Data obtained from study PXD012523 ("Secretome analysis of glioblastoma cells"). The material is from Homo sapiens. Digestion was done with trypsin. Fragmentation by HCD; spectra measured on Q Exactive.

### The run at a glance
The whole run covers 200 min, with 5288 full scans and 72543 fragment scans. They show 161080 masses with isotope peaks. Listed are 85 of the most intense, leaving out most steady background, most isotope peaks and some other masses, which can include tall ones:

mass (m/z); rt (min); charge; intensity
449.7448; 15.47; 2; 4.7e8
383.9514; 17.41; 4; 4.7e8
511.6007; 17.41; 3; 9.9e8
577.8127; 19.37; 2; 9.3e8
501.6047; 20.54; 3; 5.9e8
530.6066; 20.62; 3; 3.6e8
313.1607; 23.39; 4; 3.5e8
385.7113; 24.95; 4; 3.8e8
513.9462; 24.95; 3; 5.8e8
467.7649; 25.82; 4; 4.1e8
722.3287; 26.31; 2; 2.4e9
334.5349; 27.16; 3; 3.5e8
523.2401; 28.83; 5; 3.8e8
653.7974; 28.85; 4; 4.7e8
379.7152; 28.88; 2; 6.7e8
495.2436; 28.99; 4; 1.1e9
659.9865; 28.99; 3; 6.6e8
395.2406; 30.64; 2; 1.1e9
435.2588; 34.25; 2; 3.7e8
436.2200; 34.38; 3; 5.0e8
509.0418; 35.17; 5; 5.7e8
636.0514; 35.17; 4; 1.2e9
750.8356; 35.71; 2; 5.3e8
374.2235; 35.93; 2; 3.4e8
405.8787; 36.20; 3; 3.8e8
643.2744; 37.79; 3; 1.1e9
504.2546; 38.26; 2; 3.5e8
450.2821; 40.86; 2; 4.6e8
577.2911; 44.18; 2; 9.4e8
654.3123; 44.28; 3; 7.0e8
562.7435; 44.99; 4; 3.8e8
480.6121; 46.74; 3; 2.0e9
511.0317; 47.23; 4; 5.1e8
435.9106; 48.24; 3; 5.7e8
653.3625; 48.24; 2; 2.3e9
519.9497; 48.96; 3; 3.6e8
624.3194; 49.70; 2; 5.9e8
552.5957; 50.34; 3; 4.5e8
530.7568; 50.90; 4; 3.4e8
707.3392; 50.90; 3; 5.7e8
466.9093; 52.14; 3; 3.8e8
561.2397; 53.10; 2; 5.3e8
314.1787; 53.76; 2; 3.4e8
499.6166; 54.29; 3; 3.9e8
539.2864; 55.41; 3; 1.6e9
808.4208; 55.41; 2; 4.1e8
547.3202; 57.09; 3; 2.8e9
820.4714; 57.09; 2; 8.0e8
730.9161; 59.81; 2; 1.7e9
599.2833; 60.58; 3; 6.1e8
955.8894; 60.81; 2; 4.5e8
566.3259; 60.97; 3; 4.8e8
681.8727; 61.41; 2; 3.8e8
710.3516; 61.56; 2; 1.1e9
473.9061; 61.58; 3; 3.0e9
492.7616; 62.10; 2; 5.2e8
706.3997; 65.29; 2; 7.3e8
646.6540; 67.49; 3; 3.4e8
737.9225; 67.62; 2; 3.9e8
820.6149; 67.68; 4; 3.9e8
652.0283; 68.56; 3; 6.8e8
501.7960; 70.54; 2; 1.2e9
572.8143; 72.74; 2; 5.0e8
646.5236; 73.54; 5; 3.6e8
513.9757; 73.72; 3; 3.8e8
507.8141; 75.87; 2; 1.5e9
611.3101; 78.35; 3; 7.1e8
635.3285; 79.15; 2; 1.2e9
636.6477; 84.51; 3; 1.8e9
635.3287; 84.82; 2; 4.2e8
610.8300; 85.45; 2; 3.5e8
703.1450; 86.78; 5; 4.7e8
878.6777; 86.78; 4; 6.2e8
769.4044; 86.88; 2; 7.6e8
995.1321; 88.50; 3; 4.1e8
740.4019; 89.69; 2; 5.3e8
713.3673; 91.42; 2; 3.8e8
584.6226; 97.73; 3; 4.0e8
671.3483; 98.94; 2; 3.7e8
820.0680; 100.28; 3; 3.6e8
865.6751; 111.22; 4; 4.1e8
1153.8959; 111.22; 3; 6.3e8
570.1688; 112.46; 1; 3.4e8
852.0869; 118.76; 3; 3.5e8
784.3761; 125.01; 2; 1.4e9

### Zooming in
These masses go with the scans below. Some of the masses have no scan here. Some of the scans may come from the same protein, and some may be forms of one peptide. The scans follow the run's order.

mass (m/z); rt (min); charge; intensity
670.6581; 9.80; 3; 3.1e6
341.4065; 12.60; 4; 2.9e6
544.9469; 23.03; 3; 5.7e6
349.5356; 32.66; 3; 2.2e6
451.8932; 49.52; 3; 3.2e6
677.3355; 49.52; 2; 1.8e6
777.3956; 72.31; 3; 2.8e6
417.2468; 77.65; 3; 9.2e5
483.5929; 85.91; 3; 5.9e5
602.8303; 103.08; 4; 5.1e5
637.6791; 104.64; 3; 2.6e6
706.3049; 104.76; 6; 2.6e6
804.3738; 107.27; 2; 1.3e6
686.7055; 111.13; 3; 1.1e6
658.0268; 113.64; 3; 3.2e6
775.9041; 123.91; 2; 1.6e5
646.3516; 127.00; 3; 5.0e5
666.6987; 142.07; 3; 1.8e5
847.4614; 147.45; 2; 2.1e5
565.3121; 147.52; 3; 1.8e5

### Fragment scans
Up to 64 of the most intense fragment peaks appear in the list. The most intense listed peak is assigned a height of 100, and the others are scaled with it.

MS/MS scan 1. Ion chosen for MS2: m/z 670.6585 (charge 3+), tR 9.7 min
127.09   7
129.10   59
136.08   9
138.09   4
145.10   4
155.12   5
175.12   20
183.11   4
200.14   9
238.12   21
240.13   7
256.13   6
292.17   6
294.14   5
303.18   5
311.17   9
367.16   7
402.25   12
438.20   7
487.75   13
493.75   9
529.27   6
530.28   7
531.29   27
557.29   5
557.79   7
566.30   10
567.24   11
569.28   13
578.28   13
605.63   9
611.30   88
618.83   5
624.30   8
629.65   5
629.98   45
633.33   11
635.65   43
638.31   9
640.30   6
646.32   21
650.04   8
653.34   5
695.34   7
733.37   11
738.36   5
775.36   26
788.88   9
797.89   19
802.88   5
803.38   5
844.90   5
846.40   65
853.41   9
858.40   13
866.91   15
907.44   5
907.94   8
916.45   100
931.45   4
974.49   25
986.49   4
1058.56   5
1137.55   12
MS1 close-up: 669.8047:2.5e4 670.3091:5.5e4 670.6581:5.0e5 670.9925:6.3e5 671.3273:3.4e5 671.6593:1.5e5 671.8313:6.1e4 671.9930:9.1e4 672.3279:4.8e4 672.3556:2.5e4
What it could be:
#1 M(+15.99)GLSMERMVPAGMGAGLER at M+1 [outside chance]
#2 NVHMNDNVLHSAFEVGAR [outside chance]
Protein: Heterogeneous nuclear ribonucleoprotein M (HNRNPM, P52272), if the peptide is right
What each peak is, assuming the first:
y1	175.12
y7	733.37
y11++	529.27
y15++	802.88
y16++	846.40
y18++	931.45
b17++	853.41
b17-NH3++	844.90
y15++ 13C	803.38

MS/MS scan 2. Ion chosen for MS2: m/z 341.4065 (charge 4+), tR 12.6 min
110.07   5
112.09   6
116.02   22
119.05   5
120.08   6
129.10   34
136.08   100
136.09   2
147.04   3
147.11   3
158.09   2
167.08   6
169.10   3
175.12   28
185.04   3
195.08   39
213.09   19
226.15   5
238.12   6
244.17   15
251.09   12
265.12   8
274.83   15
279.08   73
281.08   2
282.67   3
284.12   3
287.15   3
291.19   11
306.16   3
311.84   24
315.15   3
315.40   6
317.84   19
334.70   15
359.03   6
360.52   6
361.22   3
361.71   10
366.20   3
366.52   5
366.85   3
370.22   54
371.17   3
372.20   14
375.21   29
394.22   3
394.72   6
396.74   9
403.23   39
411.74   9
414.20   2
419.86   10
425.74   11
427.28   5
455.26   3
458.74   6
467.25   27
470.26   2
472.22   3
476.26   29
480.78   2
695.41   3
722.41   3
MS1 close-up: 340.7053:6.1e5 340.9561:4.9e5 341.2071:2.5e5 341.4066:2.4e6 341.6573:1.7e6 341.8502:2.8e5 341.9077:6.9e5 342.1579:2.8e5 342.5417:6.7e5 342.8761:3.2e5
What it could be: unassigned

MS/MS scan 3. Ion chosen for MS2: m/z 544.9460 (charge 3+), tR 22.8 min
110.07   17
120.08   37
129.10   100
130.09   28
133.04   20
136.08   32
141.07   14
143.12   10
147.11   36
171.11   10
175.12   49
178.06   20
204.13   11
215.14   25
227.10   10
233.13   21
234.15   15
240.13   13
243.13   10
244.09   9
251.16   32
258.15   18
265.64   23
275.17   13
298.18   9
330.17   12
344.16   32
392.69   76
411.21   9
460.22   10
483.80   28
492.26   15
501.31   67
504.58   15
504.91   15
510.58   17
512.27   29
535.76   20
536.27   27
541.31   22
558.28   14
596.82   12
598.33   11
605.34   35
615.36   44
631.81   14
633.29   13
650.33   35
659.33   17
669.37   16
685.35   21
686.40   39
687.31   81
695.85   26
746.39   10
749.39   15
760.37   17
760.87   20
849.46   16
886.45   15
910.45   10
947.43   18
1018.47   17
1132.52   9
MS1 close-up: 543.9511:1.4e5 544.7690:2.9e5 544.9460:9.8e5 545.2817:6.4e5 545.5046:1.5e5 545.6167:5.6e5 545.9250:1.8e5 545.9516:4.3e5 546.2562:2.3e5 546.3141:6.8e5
What it could be:
#1 (+26.02)-GGNRFEPYANPTKR [favoured]
Protein: Heterogeneous nuclear ribonucleoprotein M (HNRNPM, P52272), if the peptide is right
What each peak is:
y1	175.12
y4	501.31
y4++	251.16
y5	615.36
y6	686.40
y7	849.46
b2	141.07
b4	411.21
b5	558.28
b6	687.31
b6++	344.16
b7++	392.69
b8	947.43
b9	1018.47
b10	1132.52
y5-NH3	598.33
y6-NH3	669.37
a6	659.33
EP internal	227.10
imm(F)	120.08
imm(Y)	136.08

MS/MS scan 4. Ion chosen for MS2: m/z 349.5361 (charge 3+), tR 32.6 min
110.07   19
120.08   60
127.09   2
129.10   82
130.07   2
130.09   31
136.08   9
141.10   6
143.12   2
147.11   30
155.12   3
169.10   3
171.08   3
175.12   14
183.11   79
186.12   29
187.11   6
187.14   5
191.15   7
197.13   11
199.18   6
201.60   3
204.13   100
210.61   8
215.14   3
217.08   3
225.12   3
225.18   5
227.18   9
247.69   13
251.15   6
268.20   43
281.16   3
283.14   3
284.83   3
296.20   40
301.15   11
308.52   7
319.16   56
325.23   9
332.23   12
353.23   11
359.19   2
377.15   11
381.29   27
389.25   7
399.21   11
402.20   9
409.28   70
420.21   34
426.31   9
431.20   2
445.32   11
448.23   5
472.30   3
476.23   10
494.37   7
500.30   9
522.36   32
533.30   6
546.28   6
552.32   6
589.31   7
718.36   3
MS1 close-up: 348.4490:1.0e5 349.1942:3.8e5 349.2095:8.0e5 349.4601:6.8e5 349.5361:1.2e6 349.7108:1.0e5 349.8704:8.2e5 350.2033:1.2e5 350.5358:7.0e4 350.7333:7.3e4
What it could be: no peptide assigned

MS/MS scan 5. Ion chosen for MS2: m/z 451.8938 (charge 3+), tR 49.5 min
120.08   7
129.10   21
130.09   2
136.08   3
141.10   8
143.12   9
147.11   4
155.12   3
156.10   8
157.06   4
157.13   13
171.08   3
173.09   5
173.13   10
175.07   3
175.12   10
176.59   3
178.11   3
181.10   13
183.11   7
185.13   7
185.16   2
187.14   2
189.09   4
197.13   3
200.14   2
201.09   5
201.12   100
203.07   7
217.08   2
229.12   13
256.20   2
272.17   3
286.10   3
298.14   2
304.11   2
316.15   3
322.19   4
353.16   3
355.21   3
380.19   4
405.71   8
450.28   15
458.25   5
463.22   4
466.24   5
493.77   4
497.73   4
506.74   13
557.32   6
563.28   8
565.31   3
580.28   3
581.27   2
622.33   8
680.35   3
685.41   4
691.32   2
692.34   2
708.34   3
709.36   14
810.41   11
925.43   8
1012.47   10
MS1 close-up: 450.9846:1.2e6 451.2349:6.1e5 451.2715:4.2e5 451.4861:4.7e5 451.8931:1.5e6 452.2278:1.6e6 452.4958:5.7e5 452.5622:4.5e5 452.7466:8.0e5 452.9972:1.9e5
What it could be:
#1 DIISDTSGDFRK [secure]
Protein: Annexin A2 (ANXA2, P07355) (or a close relative)
What each peak is:
y1	147.11
y3	450.28
y4	565.31
y5	622.33
y6	709.36
y7	810.41
y7++	405.71
y8	925.43
y8++	463.22
y9	1012.47
y9++	506.74
y10++	563.28
b2	229.12
y1-H2O	129.10
y1-NH3	130.09
y6-NH3	692.34
y9-H2O++	497.73
a2	201.12
TS-H2O internal	171.08
SD-CO internal	175.07
TS internal	189.09
SD internal	203.07
DT internal	217.08
SDT-H2O internal	286.10
ISD-H2O internal	298.14
SDT internal	304.11
ISD internal	316.15
imm(F)	120.08

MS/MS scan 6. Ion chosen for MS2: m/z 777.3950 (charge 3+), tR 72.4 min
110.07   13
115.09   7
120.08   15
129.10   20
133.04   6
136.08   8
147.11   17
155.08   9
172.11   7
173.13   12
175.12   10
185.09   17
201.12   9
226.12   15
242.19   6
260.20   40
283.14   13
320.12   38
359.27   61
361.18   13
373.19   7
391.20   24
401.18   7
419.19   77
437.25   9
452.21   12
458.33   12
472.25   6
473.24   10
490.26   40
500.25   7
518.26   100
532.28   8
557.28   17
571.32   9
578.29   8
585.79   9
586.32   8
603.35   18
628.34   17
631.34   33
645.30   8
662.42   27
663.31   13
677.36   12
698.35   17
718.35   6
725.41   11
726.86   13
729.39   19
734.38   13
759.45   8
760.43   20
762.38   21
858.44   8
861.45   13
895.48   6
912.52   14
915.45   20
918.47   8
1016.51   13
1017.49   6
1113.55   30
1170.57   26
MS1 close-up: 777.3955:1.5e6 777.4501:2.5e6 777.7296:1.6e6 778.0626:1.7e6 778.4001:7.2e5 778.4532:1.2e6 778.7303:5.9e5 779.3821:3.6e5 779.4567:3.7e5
What it could be: unassigned

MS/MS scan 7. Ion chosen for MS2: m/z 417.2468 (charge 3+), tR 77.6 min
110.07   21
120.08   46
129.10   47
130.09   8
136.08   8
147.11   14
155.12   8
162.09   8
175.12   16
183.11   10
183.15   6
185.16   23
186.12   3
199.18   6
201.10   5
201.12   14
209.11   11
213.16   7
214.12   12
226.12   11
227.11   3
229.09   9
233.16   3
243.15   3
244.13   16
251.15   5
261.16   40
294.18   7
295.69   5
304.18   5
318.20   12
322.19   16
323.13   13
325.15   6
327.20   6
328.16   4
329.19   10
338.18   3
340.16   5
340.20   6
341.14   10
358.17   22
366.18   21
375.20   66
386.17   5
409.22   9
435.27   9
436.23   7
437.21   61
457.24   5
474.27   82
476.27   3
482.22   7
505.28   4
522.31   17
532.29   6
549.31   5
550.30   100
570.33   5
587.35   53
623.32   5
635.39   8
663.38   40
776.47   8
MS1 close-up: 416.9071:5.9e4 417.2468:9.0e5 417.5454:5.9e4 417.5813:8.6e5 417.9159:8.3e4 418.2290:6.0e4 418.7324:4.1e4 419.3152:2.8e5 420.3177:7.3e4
What it could be: no reliable match

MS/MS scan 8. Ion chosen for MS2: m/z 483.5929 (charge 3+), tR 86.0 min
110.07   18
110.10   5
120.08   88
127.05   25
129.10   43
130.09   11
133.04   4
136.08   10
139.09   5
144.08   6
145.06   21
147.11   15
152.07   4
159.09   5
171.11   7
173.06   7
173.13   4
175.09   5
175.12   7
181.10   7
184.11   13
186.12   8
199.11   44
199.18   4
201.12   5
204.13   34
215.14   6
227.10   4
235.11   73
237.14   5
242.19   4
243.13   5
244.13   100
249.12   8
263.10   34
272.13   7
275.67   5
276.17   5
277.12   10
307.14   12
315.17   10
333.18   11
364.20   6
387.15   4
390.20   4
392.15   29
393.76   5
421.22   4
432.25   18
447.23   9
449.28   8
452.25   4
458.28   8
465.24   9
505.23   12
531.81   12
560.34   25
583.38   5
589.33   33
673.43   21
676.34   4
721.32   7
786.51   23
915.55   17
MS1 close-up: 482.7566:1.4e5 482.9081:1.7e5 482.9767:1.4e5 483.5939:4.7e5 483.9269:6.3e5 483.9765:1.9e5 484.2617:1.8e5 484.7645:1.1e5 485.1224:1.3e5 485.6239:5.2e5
What it could be:
#1 (+57.02)-DVDFELIKVEGK [probable]
Protein: T-complex protein 1 subunit epsilon (CCT5, P48643)
What each peak is:
y1	147.11
y2	204.13
y3	333.18
y4	432.25
y5	560.34
y6	673.43
y7	786.51
y7++	393.76
y8	915.55
y8++	458.28
y9++	531.81
y10++	589.33
b1	173.06
b2	272.13
b3	387.15
y1-H2O	129.10
y1-NH3	130.09
y2-H2O	186.12
y3-H2O	315.17
y8-H2O++	449.28
a1	145.06
a2	244.13
EL-CO internal	215.14
DF-CO internal	235.11
IK internal	242.19
EL internal	243.13
FE-CO internal	249.12
DF internal	263.10
FE internal	277.12
FEL internal	390.20
DFE internal	392.15
DFEL internal	505.23
imm(F)	120.08

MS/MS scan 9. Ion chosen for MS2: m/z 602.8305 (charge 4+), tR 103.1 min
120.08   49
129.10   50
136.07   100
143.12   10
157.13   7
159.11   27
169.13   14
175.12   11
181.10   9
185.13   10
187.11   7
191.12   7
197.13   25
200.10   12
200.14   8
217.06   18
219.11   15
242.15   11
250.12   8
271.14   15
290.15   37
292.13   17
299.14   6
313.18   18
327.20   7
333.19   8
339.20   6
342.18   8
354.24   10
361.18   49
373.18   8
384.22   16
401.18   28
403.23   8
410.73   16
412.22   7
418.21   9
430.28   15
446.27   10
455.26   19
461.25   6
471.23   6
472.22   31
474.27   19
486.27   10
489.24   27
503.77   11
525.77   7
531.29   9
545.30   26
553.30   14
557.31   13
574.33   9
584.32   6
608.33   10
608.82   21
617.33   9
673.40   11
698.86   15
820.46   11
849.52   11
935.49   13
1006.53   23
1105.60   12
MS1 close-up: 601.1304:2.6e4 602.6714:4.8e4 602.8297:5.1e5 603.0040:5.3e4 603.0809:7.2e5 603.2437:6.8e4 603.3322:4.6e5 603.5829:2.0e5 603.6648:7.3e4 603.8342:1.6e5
What it could be:
#1 (+26.02)-LGIKPSINYYQVADFKDALAR [probable]
Protein: Ribonuclease T2 (RNASET2, O00584)
What each peak is:
y1	175.12
y4	430.28
y5	545.30
y6	673.40
y7	820.46
y7++	410.73
y8	935.49
y9	1006.53
y9++	503.77
y10	1105.60
y10++	553.30
y11++	617.33
y12++	698.86
b2	197.13
b8	849.52
y11-H2O++	608.33
y11-NH3++	608.82
a2	169.13
AL-CO internal	157.13
AL internal	185.13
YQ internal	292.13
KPS internal	313.18
PSIN internal	412.22
imm(F)	120.08
imm(Y)	136.07

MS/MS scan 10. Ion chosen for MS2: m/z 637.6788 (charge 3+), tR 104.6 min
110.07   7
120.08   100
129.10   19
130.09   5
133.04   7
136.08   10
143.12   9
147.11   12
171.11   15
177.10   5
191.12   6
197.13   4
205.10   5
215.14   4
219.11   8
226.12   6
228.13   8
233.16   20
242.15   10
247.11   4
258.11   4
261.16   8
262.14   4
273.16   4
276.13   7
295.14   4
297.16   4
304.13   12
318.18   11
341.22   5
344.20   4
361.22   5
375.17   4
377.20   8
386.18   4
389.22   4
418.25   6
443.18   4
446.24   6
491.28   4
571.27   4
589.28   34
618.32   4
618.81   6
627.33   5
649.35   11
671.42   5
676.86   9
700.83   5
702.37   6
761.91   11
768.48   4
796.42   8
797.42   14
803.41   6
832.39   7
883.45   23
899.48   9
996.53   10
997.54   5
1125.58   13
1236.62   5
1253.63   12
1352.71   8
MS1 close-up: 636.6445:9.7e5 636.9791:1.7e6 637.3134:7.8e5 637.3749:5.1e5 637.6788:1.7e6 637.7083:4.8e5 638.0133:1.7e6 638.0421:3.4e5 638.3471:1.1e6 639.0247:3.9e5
What it could be:
#1 LGFAGLVQEISFGTTKDK [secure]
Protein: T-complex protein 1 subunit epsilon (CCT5, P48643)
What each peak is:
y1	147.11
y2	262.14
y4	491.28
y6	649.35
y7	796.42
y8	883.45
y9	996.53
y10	1125.58
y11	1253.63
y11++	627.33
y12	1352.71
y12++	676.86
y14++	761.91
y15++	797.42
y17++	899.48
b2	171.11
b3	318.18
b4	389.22
b5	446.24
y1-H2O	129.10
y1-NH3	130.09
y11-NH3	1236.62
y11-H2O++	618.32
y11-NH3++	618.81
a2	143.12
a4	361.22
a5	418.25
GF-CO internal	177.10
FA-CO internal	191.12
GF internal	205.10
FA internal	219.11
VQ internal	228.13
AGL internal	242.15
QE internal	258.11
GFA internal	276.13
LVQ internal	341.22
imm(F)	120.08
Looks chimeric with: LFTFHADIC(+57.02)TLPDTEK [z=3] - y3 377.20, y5 589.28, y6 702.37, y7 803.41, b7 832.39

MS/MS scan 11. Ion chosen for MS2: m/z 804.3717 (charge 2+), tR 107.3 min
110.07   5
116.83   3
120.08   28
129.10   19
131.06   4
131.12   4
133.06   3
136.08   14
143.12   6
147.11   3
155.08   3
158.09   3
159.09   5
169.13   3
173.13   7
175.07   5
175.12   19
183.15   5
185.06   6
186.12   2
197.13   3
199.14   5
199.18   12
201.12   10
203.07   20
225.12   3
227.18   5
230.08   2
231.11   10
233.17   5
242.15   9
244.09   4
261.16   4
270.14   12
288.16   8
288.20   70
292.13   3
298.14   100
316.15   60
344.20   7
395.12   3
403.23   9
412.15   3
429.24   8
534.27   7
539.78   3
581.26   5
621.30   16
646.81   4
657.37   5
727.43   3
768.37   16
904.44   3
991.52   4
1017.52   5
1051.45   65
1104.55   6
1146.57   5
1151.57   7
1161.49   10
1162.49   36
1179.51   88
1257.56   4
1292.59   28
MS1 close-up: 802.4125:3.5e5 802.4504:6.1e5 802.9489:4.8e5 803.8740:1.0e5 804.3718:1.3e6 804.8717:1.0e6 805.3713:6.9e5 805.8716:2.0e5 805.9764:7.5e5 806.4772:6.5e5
What it could be: no reliable match

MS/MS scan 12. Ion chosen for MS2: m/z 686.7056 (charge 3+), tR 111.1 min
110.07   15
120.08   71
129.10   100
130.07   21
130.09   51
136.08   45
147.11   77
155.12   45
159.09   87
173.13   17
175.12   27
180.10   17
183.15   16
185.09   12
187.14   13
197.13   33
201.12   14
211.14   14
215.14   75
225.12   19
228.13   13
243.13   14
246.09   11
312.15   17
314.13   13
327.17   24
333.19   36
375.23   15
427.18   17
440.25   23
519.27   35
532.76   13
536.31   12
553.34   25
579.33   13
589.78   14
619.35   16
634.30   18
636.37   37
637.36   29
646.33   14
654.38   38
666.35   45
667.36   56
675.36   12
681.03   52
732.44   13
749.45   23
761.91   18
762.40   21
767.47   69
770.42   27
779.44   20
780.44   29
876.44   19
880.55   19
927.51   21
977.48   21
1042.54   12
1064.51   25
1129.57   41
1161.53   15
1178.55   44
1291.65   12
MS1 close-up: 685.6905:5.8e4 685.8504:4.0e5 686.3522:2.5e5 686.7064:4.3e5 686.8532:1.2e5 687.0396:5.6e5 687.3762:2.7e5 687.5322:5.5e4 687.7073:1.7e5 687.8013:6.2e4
What it could be:
#1 (+26.02)-KGDILTLLNSTNKDWWK [probable]
Protein: Spectrin alpha chain, non-erythrocytic 1 (SPTAN1, Q13813)
What each peak is:
y1	147.11
y2	333.19
y3	519.27
y4	634.30
y5	762.40
y6	876.44
y7	977.48
y8	1064.51
y8++	532.76
y9	1178.55
y9++	589.78
y10	1291.65
y10++	646.33
b1	155.12
b3	327.17
b4	440.25
b5	553.34
b6	654.38
b7	767.47
b8	880.55
b14++	770.42
y1-H2O	129.10
y1-NH3	130.09
y9-NH3	1161.53
b5-NH3	536.31
b6-H2O	636.37
b6-NH3	637.36
b7-H2O	749.45
b7-H2O++	375.23
b14-NH3++	761.91
parent-NH3+++	681.03
LT-CO internal	187.14
LT-H2O internal	197.13
LT internal	215.14
LN internal	228.13
imm(W)	159.09

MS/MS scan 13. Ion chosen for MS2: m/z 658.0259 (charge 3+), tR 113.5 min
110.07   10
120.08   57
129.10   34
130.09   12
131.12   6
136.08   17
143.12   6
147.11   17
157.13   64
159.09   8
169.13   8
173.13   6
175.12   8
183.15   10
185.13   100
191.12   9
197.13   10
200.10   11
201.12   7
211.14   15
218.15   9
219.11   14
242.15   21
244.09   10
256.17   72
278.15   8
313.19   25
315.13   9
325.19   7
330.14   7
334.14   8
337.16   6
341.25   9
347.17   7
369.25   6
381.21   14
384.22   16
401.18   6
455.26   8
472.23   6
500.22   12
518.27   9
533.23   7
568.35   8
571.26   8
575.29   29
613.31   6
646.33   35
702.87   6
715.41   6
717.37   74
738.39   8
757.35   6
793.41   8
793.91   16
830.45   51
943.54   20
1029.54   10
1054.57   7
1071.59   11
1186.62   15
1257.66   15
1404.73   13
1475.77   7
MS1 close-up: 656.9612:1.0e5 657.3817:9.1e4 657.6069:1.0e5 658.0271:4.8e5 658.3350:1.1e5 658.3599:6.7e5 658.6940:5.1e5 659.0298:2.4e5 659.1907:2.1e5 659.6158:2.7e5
What it could be:
#1 IAALQAFADQLIAAGHYAK [secure]
Protein: Spectrin alpha chain, non-erythrocytic 1 (SPTAN1, Q13813)
What each peak is:
y1	147.11
y2	218.15
y3	381.21
y4	518.27
y5	575.29
y6	646.33
y7	717.37
y8	830.45
y9	943.54
y10	1071.59
y11	1186.62
y12	1257.66
y13	1404.73
y13++	702.87
y14	1475.77
y14++	738.39
b2	185.13
b3	256.17
b4	369.25
b6	568.35
b7	715.41
b10	1029.54
y1-H2O	129.10
y1-NH3	130.09
y2-NH3	201.12
y10-NH3	1054.57
y15-H2O++	793.41
y15-NH3++	793.91
a2	157.13
a4	341.25
AF-CO internal	191.12
QA internal	200.10
AF internal	219.11
LQ internal	242.15
DQ internal	244.09
ALQ internal	313.19
ADQ internal	315.13
FAD internal	334.14
QAF internal	347.17
AALQ internal	384.22
imm(H)	110.07
imm(F)	120.08
imm(Y)	136.08

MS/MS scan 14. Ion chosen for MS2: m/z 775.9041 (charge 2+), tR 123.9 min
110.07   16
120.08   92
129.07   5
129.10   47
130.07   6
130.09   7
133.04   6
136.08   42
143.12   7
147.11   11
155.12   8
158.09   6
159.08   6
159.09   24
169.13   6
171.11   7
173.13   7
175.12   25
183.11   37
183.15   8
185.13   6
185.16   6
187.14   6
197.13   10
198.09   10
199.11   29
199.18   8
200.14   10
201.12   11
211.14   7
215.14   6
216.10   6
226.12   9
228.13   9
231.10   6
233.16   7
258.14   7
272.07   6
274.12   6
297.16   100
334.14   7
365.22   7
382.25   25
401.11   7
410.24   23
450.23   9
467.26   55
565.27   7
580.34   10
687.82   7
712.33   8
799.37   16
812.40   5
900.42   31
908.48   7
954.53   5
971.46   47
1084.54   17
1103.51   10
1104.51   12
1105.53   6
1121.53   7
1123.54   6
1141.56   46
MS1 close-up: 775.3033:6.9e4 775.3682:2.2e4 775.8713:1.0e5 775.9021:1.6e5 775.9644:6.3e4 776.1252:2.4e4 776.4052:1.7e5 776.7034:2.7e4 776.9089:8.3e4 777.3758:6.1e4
What it could be:
#1 (+26.02)-VGNLGLATSFFNER [probable]
Protein: ATP-dependent RNA helicase DDX3X (DDX3X, O00571)
What each peak is:
y1	175.12
y4	565.27
y5	712.33
y6	799.37
y7	900.42
y8	971.46
y9	1084.54
y10	1141.56
b2	183.11
b3	297.16
b4	410.24
b5	467.26
b6	580.34
y1-NH3	158.09
b5-NH3	450.23
a2	155.12
a4	382.25
LG-CO internal	143.12
LG internal	171.11
LA internal	185.13
NL-CO internal	200.14
NL internal	228.13
imm(F)	120.08

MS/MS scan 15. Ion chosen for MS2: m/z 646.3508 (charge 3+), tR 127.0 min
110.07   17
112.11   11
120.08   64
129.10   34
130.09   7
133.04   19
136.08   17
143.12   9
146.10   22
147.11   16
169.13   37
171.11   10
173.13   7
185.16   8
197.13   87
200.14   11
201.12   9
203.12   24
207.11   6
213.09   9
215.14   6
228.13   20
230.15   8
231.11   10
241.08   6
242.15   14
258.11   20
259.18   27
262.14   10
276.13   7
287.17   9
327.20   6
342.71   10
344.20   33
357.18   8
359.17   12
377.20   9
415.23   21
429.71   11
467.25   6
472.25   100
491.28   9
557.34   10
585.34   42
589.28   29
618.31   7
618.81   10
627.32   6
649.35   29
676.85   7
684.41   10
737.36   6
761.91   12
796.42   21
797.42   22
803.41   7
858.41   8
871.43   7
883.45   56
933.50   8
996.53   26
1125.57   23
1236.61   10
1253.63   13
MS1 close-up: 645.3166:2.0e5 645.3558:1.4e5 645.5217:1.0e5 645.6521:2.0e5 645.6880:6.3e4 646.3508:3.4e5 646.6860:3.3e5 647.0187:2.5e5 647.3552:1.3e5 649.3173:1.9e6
Relative to scan 10, this peptide measures about 26.02 Da heavier. Shared peaks include scan 10's y8, y9, y10, y11, y11++, y12++, y14++ and y15++. Moved by the same mass: scan 10's b2 to 197.13, b3 to 344.20, b4 to 415.23, b5 to 472.25.
What it could be:
#1 (+26.02)-LGFAGLVQEISFGTTKDK [probable]
Protein: T-complex protein 1 subunit epsilon (CCT5, P48643)
What each peak is:
y1	147.11
y2	262.14
y4	491.28
y6	649.35
y7	796.42
y8	883.45
y9	996.53
y10	1125.57
y11	1253.63
y11++	627.32
y12++	676.85
y14++	761.91
y15++	797.42
b2	197.13
b3	344.20
b4	415.23
b5	472.25
b6	585.34
b7	684.41
y1-H2O	129.10
y1-NH3	130.09
y11-NH3	1236.61
y11-H2O++	618.31
y11-NH3++	618.81
a1	112.11
a2	169.13
a6	557.34
GL-CO internal	143.12
GL internal	171.11
IS-CO internal	173.13
VQ-CO internal	200.14
IS internal	201.12
VQ internal	228.13
TK internal	230.15
AGL internal	242.15
QE internal	258.11
GFA internal	276.13
VQE internal	357.18
imm(F)	120.08

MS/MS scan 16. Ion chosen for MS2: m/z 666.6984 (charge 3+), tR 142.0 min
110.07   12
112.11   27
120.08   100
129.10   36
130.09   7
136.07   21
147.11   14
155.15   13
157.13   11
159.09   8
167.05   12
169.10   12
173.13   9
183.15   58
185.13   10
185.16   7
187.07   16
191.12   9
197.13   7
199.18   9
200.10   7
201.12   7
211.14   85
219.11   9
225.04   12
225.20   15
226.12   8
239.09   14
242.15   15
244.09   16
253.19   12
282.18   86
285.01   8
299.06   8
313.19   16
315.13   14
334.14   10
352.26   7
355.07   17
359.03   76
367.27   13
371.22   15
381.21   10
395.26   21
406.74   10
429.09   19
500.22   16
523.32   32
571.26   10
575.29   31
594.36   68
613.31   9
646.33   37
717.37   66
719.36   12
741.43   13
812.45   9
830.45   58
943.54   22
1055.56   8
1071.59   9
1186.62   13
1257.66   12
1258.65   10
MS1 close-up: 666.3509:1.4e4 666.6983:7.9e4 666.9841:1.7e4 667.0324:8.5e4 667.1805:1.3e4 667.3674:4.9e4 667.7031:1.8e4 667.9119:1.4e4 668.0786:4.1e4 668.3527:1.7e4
Relative to scan 13, this peptide measures about 26.02 Da heavier. The peaks in common include that scan's y5, y6, y7, y8, y9, y10, y11 and y12. Shifted by that mass: scan 13's b2 to 211.14, b3 to 282.18, b4 to 395.26, b6 to 594.36, b7 to 741.43.
What it could be:
#1 (+26.02)-IAALQAFADQLIAAGHYAK [probable]
Protein: Spectrin alpha chain, non-erythrocytic 1 (SPTAN1, Q13813)
What each peak is:
y1	147.11
y3	381.21
y5	575.29
y6	646.33
y7	717.37
y8	830.45
y9	943.54
y10	1071.59
y11	1186.62
y12	1257.66
b2	211.14
b3	282.18
b4	395.26
b5	523.32
b6	594.36
b7	741.43
y1-H2O	129.10
y1-NH3	130.09
y2-NH3	201.12
a1	112.11
a2	183.15
a4	367.27
AL-CO internal	157.13
AL internal	185.13
AD internal	187.07
AF-CO internal	191.12
QA internal	200.10
AF internal	219.11
LQ internal	242.15
DQ internal	244.09
ALQ internal	313.19
ADQ internal	315.13
FAD internal	334.14
imm(H)	110.07
imm(F)	120.08
imm(Y)	136.07

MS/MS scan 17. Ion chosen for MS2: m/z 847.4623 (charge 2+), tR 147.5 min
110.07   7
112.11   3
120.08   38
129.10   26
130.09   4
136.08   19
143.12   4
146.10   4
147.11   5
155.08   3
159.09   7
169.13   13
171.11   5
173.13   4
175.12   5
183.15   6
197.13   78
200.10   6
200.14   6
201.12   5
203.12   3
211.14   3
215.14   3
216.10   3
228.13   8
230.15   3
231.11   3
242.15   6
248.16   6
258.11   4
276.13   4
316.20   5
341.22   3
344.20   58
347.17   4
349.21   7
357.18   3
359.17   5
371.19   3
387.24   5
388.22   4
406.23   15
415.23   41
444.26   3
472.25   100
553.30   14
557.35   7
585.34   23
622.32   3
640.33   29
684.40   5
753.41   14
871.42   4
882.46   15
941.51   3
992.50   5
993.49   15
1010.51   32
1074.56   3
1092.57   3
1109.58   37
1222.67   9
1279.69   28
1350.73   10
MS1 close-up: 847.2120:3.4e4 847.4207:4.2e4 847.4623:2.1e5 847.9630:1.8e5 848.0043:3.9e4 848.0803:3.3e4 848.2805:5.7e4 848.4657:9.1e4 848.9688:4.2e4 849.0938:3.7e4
Relative to scan 15, this peptide measures about 243.12 Da lighter. Shared peaks include that scan's b2, b3, b4, b5, b6, b7 and y1. Moved by the same mass: scan 15's y4 to 248.16 (y2 here), y6 to 406.23 (y4 here), y7 to 553.30 (y5 here), y8 to 640.33 (y6 here), y9 to 753.41 (y7 here).
What it could be:
#1 (+26.02)-LGFAGLVQEISFGTTK [probable]
Protein: T-complex protein 1 subunit epsilon (CCT5, P48643)
What each peak is:
y1	147.11
y2	248.16
y3	349.21
y4	406.23
y5	553.30
y6	640.33
y7	753.41
y8	882.46
y9	1010.51
y10	1109.58
y11	1222.67
y12	1279.69
y13	1350.73
b2	197.13
b3	344.20
b4	415.23
b5	472.25
b6	585.34
b7	684.40
b9	941.51
y1-H2O	129.10
y1-NH3	130.09
y2-H2O	230.15
y4-H2O	388.22
y6-H2O	622.32
y9-H2O	992.50
y9-NH3	993.49
a1	112.11
a2	169.13
a3	316.20
a4	387.24
a5	444.26
GL-CO internal	143.12
GL internal	171.11
IS-CO internal	173.13
VQ-CO internal	200.14
IS internal	201.12
VQ internal	228.13
AGL internal	242.15
QE internal	258.11
GFA internal	276.13
LVQ internal	341.22
VQE internal	357.18
QEI internal	371.19
imm(F)	120.08

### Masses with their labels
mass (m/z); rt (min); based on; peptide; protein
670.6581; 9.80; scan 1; M(+15.99)GLSMERMVPAGMGAGLER at M+1 (only a guess); HNRNPM, if the peptide is right
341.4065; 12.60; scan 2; unknown; -
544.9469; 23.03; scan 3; (+26.02)-GGNRFEPYANPTKR (uncertain); HNRNPM, if the peptide is right
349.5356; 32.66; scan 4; unknown; -
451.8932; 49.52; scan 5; DIISDTSGDFRK; ANXA2 (or a close relative)
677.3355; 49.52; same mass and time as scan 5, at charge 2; DIISDTSGDFRK; ANXA2 (or a close relative)
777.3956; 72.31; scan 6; unknown; -
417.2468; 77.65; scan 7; unknown; -
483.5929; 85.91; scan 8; (+57.02)-DVDFELIKVEGK; CCT5
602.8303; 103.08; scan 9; (+26.02)-LGIKPSINYYQVADFKDALAR; RNASET2
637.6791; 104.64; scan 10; LGFAGLVQEISFGTTKDK; CCT5
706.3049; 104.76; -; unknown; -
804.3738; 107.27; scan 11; unknown; -
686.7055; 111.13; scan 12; (+26.02)-KGDILTLLNSTNKDWWK; SPTAN1
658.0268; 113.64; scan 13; IAALQAFADQLIAAGHYAK; SPTAN1
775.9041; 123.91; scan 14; (+26.02)-VGNLGLATSFFNER; DDX3X
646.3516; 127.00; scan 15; (+26.02)-LGFAGLVQEISFGTTKDK; CCT5
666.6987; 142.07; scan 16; (+26.02)-IAALQAFADQLIAAGHYAK; SPTAN1
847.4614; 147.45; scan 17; (+26.02)-LGFAGLVQEISFGTTK; CCT5
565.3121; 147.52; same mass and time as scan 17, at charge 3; (+26.02)-LGFAGLVQEISFGTTK; CCT5

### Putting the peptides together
- Scans 8, 10, 15 and 17: 3 peptides of T-complex protein 1 subunit epsilon (CCT5, P48643). These scans cover residues 203-214 and 353-370 of its 541 residues.
- Scans 12, 13 and 16: 2 peptides of Spectrin alpha chain, non-erythrocytic 1 (SPTAN1, Q13813). These scans cover residues 990-1006 and 1501-1519 of its 2472 residues.